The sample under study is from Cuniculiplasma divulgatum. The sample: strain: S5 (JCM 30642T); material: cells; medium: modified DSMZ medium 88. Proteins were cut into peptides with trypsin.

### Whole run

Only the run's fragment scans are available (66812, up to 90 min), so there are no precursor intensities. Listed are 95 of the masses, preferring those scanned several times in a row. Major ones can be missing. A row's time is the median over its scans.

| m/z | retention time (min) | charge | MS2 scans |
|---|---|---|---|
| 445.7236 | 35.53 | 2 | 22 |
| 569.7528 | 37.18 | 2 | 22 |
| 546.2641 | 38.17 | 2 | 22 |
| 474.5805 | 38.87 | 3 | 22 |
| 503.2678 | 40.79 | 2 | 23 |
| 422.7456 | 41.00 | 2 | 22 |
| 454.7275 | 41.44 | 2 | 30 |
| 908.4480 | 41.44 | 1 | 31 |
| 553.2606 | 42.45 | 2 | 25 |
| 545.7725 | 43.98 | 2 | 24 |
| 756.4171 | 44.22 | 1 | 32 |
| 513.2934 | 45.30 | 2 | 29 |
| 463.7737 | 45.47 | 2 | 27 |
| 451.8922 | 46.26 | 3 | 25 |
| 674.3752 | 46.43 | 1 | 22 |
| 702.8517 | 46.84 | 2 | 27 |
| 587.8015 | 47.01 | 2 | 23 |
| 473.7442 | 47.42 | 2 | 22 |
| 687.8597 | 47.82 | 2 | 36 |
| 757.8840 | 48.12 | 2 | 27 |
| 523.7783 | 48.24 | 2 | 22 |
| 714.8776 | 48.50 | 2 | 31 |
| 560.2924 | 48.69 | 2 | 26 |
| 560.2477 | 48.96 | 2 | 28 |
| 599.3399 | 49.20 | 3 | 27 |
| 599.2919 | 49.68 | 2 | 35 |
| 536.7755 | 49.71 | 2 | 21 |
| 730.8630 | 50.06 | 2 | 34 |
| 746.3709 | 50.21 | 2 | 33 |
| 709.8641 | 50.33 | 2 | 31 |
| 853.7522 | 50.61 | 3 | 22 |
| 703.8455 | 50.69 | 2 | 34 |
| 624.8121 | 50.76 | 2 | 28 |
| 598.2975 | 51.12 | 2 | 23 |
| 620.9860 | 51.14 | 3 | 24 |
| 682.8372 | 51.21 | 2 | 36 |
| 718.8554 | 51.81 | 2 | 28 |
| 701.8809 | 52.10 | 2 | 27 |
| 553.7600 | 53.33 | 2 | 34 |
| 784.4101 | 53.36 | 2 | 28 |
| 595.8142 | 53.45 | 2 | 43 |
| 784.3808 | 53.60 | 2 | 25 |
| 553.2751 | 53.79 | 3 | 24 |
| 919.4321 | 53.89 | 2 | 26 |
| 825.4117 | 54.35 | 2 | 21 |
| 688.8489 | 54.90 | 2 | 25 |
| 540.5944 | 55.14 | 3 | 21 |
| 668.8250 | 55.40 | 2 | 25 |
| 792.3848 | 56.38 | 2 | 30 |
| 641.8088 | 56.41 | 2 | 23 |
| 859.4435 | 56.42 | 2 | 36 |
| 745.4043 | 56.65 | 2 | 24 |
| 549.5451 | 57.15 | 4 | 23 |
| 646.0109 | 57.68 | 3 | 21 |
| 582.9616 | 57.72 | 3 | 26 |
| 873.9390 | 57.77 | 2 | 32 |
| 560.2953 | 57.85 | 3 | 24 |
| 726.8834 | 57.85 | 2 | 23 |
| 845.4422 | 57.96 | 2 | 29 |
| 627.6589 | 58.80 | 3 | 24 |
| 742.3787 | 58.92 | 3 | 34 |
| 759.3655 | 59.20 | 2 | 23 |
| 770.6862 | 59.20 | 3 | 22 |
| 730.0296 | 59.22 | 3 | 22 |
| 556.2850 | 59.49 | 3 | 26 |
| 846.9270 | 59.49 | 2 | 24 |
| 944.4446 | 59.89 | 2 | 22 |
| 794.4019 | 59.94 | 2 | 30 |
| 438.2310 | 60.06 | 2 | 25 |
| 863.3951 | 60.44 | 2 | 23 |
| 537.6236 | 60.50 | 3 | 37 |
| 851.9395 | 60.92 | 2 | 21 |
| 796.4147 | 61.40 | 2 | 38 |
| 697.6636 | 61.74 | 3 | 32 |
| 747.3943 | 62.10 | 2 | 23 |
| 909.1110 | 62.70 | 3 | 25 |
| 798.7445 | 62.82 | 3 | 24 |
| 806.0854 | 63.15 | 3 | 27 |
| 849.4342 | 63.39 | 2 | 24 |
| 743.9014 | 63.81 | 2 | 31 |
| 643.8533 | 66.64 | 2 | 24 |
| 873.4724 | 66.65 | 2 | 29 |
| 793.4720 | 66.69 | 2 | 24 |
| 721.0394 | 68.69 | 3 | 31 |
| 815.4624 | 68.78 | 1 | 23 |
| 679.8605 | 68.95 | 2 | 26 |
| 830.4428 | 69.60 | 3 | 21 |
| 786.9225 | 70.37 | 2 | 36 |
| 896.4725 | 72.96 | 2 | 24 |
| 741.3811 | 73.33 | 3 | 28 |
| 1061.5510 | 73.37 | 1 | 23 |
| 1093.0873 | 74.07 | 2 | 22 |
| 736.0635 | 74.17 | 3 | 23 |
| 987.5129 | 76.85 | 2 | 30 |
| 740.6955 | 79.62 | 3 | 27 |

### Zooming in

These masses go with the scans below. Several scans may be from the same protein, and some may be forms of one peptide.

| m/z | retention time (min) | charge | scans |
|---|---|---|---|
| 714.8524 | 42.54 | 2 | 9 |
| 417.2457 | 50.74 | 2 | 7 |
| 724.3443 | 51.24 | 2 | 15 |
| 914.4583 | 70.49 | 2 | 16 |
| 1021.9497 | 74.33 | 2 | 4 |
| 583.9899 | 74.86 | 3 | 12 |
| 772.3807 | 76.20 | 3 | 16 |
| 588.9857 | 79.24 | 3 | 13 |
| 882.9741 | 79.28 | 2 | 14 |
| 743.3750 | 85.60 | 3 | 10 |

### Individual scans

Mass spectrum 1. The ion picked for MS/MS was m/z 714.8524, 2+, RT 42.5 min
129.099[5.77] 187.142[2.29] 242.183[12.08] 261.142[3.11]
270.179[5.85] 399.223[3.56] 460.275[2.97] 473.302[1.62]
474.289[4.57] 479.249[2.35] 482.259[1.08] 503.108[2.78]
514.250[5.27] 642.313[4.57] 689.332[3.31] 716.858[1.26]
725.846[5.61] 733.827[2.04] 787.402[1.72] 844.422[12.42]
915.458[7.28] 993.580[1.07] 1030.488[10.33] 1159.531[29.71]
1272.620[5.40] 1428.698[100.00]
Best candidate: GVIDVSSSSYESAK
Posterior probability: 60%
Not ruled out: none close
Matched peaks: y11 1159.53 | y12 1272.62 | b3 270.18 | a3 242.18

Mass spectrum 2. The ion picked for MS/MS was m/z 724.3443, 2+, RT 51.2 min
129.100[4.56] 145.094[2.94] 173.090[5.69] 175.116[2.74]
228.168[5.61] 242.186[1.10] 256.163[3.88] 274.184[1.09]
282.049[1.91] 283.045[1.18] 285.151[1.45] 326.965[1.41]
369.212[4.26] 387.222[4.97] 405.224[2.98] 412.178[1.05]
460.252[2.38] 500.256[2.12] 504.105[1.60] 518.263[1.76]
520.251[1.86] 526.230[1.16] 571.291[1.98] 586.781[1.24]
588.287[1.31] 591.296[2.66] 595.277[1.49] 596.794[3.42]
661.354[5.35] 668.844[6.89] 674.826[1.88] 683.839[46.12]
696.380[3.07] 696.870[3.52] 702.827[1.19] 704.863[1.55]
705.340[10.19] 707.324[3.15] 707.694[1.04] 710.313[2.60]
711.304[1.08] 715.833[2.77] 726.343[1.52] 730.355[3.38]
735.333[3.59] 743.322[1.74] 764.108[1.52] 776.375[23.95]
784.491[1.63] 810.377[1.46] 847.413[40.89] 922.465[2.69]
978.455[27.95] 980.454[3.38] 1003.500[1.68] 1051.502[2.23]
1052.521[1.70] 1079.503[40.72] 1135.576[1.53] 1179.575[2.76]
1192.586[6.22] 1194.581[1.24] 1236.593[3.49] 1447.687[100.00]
Best candidate: NPGQEIVDSEFGR
Posterior probability: 90%
Not ruled out: none close
Matched peaks: y1 175.12 | y5 595.28 | y6 710.31 | y8 922.47 | y9 1051.50 | y10 1179.58 | y11 1236.59 | b5 526.23 | parent-NH3 2+ 715.83 | parent 1447.69

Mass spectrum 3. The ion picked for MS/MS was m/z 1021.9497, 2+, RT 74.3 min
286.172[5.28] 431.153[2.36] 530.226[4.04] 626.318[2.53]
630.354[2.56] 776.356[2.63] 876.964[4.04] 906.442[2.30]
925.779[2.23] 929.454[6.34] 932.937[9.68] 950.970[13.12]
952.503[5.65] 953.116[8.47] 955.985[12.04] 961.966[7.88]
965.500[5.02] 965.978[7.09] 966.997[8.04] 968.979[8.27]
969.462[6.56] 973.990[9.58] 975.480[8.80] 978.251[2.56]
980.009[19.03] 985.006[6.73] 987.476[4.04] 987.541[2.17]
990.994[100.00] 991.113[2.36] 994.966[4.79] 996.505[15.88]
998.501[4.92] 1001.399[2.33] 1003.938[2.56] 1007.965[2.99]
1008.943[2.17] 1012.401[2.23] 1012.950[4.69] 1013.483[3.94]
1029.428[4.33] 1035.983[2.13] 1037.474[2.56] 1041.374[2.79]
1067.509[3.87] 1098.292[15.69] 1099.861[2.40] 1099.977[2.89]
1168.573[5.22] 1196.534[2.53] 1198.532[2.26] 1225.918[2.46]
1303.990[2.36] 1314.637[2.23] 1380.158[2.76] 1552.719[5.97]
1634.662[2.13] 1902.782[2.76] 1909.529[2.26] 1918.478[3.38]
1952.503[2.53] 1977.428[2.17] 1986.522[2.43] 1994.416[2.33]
Best candidate: MTEDFTSEAIEYFTGSSK
Posterior probability: 60%
Not ruled out: none close
Matched peaks: y6 626.32 | b9 1012.40 | y9-H2O 1013.48 | parent-H2O 2+ 1012.95

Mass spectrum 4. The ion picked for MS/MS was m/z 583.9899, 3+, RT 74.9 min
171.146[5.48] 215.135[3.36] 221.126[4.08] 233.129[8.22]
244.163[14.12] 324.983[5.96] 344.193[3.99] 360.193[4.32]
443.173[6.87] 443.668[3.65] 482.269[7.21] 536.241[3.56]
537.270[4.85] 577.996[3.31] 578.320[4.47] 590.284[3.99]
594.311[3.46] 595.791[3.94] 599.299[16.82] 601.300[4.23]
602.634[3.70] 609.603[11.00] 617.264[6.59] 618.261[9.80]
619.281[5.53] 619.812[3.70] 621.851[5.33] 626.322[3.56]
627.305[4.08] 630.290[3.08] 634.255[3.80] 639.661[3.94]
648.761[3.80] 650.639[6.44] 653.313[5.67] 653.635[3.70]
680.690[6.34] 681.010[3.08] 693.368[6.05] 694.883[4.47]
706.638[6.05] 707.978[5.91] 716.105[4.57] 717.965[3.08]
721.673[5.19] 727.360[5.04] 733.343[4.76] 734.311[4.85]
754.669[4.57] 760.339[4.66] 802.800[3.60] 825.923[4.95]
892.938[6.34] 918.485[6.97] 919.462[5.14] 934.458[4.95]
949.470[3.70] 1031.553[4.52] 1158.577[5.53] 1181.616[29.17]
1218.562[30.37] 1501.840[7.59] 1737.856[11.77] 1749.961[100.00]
Best candidate: FTLFPIISVSYPTHK
Posterior probability: 90%
Not ruled out: none close
Matched peaks: y4 482.27 | y9 1031.55 | y12 2+ 694.88 | y13 1501.84 | y4-NH3 2+ 233.13 | b3-H2O 344.19 | a2 221.13 | parent-NH3 3+ 578.32 | parent 1749.96

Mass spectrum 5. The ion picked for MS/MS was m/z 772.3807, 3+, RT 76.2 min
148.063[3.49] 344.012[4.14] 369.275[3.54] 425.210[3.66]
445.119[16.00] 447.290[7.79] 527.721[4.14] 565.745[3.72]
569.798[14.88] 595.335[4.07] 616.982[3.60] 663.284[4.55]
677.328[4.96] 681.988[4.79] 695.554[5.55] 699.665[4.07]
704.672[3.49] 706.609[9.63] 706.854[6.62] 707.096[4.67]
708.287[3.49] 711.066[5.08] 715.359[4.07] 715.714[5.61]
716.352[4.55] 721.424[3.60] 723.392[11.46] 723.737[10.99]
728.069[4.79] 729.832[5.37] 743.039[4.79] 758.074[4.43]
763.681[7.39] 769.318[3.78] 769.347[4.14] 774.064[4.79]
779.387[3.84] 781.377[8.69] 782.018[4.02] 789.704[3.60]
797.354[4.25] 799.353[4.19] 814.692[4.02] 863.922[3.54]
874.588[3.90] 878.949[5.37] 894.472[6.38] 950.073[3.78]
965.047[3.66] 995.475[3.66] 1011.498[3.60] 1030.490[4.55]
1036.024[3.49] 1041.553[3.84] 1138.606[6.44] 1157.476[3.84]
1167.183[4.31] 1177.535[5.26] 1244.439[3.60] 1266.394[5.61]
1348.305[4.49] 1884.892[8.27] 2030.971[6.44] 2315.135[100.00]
Best candidate: FNDEPLKDAFPFIDQISYR
Posterior probability: 90%
Not ruled out: none close
Matched peaks: y3 425.21 | y6 781.38 | y7 894.47 | y8 1041.55 | y9 1138.61 | y9 2+ 569.80 | b9 1030.49 | b10 1177.54 | parent 2315.14

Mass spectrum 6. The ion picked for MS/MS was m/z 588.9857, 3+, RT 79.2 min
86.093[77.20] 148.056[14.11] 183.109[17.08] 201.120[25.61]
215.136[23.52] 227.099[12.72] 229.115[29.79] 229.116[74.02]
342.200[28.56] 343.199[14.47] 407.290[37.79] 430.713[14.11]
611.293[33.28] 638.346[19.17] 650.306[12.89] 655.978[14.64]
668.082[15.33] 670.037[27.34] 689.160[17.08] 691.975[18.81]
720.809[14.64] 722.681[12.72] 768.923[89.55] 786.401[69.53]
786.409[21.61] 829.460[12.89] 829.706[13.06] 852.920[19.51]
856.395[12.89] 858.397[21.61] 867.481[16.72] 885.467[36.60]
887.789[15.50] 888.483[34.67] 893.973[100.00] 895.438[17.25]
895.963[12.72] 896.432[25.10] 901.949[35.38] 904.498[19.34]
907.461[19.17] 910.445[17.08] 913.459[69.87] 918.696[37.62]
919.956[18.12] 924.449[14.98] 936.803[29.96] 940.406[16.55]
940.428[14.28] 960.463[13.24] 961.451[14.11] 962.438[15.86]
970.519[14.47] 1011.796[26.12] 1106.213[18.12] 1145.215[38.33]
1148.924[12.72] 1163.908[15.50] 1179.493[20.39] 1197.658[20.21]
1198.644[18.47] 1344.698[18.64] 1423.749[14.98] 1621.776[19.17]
Best candidate: EVIPELNAIYTFVEK
Posterior probability: 90%
Not ruled out: none close
Matched peaks: y6 786.40 | y8 970.52 | y10 1197.66 | y12 1423.75 | y13 2+ 768.92 | b2 229.12 | b3 342.20 | a2 201.12 | internal PELNAI 638.35

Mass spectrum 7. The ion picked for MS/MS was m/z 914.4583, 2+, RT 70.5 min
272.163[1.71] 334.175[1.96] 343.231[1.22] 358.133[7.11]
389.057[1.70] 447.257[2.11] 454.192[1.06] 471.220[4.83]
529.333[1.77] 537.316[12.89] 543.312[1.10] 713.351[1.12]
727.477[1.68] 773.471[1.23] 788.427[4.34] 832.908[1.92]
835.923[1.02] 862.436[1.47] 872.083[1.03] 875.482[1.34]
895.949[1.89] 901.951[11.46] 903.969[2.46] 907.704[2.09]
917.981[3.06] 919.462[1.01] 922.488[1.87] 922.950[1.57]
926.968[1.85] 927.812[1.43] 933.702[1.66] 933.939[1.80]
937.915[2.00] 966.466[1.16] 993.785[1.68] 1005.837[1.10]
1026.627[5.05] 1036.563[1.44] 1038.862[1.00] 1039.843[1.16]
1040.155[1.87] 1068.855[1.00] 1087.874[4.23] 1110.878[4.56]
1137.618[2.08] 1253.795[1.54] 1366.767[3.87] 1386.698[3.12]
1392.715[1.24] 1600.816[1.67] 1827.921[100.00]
Best candidate: NLNSDFTGSSGLIFDIK
Posterior probability: 60%
Not ruled out: none close
Matched peaks: y10 1036.56 | y11 1137.62 | y15 1600.82 | y8-NH3 875.48 | parent 1827.92

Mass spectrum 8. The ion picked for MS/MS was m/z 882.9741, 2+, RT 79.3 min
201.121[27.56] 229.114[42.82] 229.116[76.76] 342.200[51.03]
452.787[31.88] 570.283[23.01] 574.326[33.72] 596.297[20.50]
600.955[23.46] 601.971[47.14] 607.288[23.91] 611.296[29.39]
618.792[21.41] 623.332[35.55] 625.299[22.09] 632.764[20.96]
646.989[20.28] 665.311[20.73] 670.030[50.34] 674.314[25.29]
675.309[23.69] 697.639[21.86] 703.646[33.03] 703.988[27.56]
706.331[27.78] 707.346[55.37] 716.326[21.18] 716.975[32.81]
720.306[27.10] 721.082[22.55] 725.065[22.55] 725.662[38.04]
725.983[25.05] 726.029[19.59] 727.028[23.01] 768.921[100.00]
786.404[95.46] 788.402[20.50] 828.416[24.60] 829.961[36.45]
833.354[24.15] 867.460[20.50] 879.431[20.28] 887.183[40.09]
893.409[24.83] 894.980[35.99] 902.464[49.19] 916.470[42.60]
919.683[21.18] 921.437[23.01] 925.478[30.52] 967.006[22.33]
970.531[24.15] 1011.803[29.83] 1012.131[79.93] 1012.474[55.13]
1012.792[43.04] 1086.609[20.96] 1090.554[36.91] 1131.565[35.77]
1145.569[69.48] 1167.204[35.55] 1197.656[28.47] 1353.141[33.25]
Same neutral mass as scan 6, at another charge and at about the same time. Shared peaks include scan 6's b2, b3, y6, y8, y10 and y13 2+.
Best candidate: EVIPELNAIYTFVEK
Posterior probability: 90%
Not ruled out: none close
Matched peaks: y5 623.33 | y6 786.40 | y8 970.53 | y10 1197.66 | y13 2+ 768.92 | b2 229.12 | b3 342.20 | a2 201.12

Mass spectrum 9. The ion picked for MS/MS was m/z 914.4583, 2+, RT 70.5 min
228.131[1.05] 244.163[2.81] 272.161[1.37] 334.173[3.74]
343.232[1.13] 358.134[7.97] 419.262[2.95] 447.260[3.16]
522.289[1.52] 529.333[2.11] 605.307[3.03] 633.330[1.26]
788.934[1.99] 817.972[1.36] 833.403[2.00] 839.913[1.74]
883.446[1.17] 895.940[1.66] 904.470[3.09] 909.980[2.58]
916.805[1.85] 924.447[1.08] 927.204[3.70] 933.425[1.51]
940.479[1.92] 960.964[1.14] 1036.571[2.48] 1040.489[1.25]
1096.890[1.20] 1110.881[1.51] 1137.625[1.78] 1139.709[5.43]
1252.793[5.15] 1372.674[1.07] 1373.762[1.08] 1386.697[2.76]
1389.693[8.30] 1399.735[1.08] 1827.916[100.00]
Best candidate: NLNSDFTGSSGLIFDIK
Posterior probability: 90%
Not ruled out: none close
Matched peaks: y4 522.29 | y10 1036.57 | y11 1137.63 | y13 1399.74 | b2 228.13 | parent 1827.92

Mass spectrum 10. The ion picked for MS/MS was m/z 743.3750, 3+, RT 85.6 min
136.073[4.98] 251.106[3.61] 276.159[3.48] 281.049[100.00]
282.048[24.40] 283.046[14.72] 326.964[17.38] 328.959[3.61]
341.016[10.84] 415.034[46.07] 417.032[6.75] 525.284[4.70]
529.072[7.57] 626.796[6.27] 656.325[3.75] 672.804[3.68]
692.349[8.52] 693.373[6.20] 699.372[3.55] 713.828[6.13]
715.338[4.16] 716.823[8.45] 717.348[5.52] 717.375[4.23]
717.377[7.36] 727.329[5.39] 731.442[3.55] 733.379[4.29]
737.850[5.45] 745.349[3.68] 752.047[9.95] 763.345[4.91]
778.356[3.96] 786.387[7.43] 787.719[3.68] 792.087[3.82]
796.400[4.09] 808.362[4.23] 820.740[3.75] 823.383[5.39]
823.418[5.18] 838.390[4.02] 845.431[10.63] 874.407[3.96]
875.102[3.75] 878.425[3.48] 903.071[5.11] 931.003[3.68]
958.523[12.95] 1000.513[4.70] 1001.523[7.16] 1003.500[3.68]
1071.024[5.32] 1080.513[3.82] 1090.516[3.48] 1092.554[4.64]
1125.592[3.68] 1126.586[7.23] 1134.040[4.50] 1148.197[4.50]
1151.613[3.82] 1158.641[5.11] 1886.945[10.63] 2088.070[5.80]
Best candidate: YSIDETTLFSILQNDLVEK
Posterior probability: 90%
Not ruled out: none close
Matched peaks: y2 276.16 | y6 717.38 | y7 845.43 | y8 958.52 | y10 1158.64 | b2 251.11 | y6-H2O 699.37 | imm Y 136.07

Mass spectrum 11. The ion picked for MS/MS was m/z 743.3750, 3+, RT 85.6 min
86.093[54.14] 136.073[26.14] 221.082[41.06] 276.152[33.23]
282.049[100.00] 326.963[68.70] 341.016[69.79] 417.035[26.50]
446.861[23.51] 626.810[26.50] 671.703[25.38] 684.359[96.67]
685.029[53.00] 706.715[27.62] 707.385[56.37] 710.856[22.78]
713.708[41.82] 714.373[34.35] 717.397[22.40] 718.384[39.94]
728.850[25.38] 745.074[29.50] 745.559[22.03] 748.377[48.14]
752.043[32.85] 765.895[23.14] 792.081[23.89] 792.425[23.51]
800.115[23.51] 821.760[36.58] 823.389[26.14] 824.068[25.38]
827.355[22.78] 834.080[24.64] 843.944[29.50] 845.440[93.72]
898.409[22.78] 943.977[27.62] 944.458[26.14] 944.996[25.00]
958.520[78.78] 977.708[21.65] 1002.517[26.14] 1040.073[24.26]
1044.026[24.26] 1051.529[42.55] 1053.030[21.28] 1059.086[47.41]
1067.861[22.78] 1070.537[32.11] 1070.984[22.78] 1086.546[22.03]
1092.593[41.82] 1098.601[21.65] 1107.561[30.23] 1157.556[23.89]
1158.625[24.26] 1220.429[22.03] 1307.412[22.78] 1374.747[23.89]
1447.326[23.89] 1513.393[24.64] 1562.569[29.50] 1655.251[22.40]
The same precursor as scan 10 and at about the same time. The peaks in common include that scan's y2, y7, y8 and y10.
Best candidate: YSIDETTLFSILQNDLVEK
Posterior probability: 90%
Not ruled out: none close
Matched peaks: y2 276.15 | y7 845.44 | y8 958.52 | y10 1158.63 | b10 1157.56 | imm Y 136.07

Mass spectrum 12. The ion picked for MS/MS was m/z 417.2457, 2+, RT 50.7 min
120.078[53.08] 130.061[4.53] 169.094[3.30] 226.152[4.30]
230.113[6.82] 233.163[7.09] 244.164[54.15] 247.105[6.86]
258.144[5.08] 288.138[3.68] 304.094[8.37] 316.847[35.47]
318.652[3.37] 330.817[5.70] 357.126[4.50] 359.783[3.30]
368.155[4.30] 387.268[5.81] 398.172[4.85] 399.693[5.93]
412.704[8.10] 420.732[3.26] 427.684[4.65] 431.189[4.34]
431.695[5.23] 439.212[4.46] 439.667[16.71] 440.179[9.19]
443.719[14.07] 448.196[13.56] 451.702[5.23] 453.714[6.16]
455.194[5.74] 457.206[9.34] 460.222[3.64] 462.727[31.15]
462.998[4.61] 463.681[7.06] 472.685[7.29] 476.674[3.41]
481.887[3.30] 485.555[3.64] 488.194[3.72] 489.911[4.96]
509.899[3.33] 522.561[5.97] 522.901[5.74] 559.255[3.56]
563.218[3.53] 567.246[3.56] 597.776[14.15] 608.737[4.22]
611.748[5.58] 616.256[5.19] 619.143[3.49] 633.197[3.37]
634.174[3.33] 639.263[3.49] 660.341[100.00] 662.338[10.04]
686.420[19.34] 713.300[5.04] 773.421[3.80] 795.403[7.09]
Best candidate: FGEILVR
Posterior probability: 75%
Not ruled out: none close
Matched peaks: y3 387.27 | y6 686.42 | imm F 120.08

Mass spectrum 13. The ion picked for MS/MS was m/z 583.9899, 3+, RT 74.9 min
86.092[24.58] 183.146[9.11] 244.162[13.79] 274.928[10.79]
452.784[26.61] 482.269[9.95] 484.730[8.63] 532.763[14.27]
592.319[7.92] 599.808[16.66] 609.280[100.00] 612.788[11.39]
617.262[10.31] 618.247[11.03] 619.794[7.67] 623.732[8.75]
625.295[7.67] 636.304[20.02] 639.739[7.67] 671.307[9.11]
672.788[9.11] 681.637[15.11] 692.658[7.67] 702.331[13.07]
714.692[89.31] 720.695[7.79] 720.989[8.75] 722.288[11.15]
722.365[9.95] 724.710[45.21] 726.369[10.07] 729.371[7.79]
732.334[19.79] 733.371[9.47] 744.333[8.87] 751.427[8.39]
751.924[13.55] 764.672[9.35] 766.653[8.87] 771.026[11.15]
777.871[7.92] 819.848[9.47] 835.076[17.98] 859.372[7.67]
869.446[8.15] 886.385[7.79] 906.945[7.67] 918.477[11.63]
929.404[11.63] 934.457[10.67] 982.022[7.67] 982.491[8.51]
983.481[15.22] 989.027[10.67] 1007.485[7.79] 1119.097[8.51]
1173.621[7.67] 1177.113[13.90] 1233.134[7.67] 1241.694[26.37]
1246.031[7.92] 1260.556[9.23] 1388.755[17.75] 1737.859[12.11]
Best candidate: FTLFPIISVSYPTHK
Posterior probability: 90%
Not ruled out: none close
Matched peaks: y4 482.27 | y8 918.48 | y11 1241.69 | y12 1388.76 | y13 2+ 751.43 | y13 2+ iso1 751.92

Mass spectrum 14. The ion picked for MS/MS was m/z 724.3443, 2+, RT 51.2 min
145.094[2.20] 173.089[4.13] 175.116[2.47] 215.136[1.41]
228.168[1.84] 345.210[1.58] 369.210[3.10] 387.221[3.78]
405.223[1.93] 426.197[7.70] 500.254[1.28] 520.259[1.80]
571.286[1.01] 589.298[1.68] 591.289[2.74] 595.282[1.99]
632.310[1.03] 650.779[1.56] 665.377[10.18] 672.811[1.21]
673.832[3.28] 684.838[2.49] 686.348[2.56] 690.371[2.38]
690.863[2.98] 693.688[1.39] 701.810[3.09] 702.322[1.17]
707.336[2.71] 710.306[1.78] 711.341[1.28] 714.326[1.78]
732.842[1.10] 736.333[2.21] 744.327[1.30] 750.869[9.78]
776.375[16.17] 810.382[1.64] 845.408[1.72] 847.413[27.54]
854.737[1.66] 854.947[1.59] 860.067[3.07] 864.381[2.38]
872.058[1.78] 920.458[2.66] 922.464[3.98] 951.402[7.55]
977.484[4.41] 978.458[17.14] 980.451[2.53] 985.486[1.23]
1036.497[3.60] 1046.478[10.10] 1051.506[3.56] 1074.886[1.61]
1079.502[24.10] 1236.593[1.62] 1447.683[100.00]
The same precursor as scan 2 and at about the same time. The peaks in common include scan 2's y1, y5, y6, y8, y9 and y11.
Best candidate: NPGQEIVDSEFGR
Posterior probability: 90%
Not ruled out: none close
Matched peaks: y1 175.12 | y5 595.28 | y6 710.31 | y8 922.46 | y9 1051.51 | y11 1236.59 | parent 1447.68

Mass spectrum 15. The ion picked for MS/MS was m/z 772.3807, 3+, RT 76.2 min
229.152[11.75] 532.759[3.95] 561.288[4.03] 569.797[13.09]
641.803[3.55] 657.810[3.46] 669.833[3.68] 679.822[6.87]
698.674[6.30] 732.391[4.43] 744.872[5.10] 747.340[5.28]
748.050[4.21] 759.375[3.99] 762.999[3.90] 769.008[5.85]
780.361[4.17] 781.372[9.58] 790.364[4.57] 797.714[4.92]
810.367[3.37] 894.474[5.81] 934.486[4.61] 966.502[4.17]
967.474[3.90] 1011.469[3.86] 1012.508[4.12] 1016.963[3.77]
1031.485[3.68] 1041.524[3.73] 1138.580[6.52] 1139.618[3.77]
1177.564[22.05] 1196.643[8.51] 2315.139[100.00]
Same precursor as scan 5 and at about the same time. Shared peaks include that scan's y6, y7 and y9 2+.
Best candidate: FNDEPLKDAFPFIDQISYR
Posterior probability: 60%
Not ruled out: none close
Matched peaks: y6 781.37 | y7 894.47 | y8 1041.52 | y9 1138.58 | y9 2+ 569.80 | b10 1177.56 | y9-NH3 2+ 561.29 | y11-H2O 2+ 669.83 | b13-NH3 2+ 759.38

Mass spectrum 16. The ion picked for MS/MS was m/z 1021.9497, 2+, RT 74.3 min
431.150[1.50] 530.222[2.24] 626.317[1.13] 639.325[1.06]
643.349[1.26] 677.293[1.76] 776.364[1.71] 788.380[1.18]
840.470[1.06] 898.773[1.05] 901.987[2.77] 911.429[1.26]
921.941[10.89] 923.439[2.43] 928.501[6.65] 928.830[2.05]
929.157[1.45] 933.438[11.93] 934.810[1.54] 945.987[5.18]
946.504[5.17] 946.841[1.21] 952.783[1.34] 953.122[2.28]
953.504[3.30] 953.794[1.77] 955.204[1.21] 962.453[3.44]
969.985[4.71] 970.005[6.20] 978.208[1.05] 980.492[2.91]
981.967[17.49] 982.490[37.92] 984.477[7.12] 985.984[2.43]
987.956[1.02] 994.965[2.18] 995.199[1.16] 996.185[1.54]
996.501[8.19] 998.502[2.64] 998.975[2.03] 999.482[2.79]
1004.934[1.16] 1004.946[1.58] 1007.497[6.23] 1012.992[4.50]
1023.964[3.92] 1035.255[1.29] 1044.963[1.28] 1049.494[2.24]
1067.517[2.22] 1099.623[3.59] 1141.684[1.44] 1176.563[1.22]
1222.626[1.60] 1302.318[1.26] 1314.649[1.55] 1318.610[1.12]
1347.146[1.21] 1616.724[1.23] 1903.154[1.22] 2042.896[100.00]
Best candidate: MTEDFTSEAIEYFTGSSK
Posterior probability: 60%
Not ruled out: none close
Matched peaks: y6 626.32 | y12 1318.61 | parent 2042.90

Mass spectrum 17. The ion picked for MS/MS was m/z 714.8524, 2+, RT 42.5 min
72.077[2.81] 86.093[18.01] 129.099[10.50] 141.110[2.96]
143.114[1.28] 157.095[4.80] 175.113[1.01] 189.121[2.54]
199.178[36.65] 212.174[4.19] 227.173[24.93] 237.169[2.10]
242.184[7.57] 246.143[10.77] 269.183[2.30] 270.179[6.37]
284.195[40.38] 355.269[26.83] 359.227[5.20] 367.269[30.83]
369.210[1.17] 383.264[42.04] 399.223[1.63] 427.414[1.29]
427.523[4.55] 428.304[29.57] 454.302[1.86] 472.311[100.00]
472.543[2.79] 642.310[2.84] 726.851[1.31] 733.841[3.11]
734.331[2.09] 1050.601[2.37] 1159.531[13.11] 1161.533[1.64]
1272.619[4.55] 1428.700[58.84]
Best candidate: GVIDVSSSSYESAK
Posterior probability: 60%
Not ruled out: none close
Matched peaks: y11 1159.53 | y12 1272.62 | b2 157.10 | b3 270.18 | a3 242.18

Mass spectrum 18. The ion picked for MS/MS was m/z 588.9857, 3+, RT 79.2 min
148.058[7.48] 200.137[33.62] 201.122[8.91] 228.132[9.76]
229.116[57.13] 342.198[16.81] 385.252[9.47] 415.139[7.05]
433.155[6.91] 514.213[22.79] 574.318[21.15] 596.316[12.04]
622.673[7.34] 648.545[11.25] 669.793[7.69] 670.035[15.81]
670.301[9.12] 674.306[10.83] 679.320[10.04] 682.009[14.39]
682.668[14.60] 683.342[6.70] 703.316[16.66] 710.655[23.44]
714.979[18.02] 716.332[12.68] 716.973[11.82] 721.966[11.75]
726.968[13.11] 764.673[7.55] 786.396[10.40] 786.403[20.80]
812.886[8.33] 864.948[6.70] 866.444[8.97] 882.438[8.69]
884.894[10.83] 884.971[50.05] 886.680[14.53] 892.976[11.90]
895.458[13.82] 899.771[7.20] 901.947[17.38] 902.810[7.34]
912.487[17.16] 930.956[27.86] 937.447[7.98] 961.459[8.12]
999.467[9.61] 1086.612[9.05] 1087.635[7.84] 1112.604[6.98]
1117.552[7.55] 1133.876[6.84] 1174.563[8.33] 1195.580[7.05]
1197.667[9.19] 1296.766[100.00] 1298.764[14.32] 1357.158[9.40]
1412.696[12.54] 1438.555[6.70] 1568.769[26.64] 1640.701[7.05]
Same precursor as scan 6 and at about the same time. Recurring here: scan 6's b2, b3, y6 and y10.
Best candidate: EVIPELNAIYTFVEK
Posterior probability: 90%
Not ruled out: none close
Matched peaks: y6 786.40 | y10 1197.67 | b2 229.12 | b3 342.20 | a2 201.12

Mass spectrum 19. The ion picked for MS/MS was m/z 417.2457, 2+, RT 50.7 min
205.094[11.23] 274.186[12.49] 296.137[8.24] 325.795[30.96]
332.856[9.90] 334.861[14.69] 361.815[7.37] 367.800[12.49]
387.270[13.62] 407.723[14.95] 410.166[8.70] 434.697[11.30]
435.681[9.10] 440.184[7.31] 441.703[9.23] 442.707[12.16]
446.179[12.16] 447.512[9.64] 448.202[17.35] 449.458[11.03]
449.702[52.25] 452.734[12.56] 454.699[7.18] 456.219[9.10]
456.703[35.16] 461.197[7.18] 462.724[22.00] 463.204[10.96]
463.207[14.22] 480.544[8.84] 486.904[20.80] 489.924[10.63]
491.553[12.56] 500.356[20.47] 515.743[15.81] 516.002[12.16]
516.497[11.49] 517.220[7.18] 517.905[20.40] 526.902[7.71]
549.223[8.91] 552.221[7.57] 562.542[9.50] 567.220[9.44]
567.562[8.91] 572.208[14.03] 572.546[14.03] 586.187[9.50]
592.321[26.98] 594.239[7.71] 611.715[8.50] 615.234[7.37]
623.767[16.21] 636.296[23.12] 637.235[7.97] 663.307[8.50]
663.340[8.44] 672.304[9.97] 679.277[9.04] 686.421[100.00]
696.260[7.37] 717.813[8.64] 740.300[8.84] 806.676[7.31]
Best candidate: FGEILVR
Posterior probability: 98%
Not ruled out: none close
Matched peaks: y2 274.19 | y3 387.27 | y4 500.36 | y6 686.42 | b2 205.09

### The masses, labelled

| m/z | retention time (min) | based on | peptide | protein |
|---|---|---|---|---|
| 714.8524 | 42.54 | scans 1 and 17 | GVIDVSSSSYESAK (uncertain) | GvpD gas vesicle protein, contains RecA/KaiC family ATPase domain (A0A1N5T216), if the peptide is right |
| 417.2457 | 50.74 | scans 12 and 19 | FGEILVR | Fatty-acyl-CoA synthase (A0A1R4A6Z3) |
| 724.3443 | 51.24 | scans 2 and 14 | NPGQEIVDSEFGR | Fatty-acyl-CoA synthase (A0A1R4A6Z3) |
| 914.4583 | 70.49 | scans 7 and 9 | NLNSDFTGSSGLIFDIK | GvpD gas vesicle protein, contains RecA/KaiC family ATPase domain (A0A1N5T216) |
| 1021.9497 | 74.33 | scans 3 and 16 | MTEDFTSEAIEYFTGSSK (uncertain) | GvpD gas vesicle protein, contains RecA/KaiC family ATPase domain (A0A1N5T216), if the peptide is right |
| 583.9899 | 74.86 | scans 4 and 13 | FTLFPIISVSYPTHK | GvpD gas vesicle protein, contains RecA/KaiC family ATPase domain (A0A1N5T216) |
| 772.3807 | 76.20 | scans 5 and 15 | FNDEPLKDAFPFIDQISYR | GvpD gas vesicle protein, contains RecA/KaiC family ATPase domain (A0A1N5T216) |
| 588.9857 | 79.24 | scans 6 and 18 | EVIPELNAIYTFVEK | GvpD gas vesicle protein, contains RecA/KaiC family ATPase domain (A0A1N5T216) |
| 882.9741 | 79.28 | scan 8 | EVIPELNAIYTFVEK | GvpD gas vesicle protein, contains RecA/KaiC family ATPase domain (A0A1N5T216) |
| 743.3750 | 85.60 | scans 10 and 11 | YSIDETTLFSILQNDLVEK | GvpD gas vesicle protein, contains RecA/KaiC family ATPase domain (A0A1N5T216) |

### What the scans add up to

- Scans 2, 14 and 19: 2 peptides of Fatty-acyl-CoA synthase (CPM_0842, A0A1R4A6Z3). These scans cover residues 21-33 and 379-385 of its 534 residues. Scan 12 may belong here too.
- Scans 4, 5, 6, 8, 9, 10, 11, 13 and 18: 5 peptides of GvpD gas vesicle protein, contains RecA/KaiC family ATPase domain (CPM_0402, A0A1N5T216). These scans cover residues 54-72, 103-134, 154-172 and 237-251 of its 482 residues. Scans 1, 3, 7, 15, 16 and 17 may belong here too.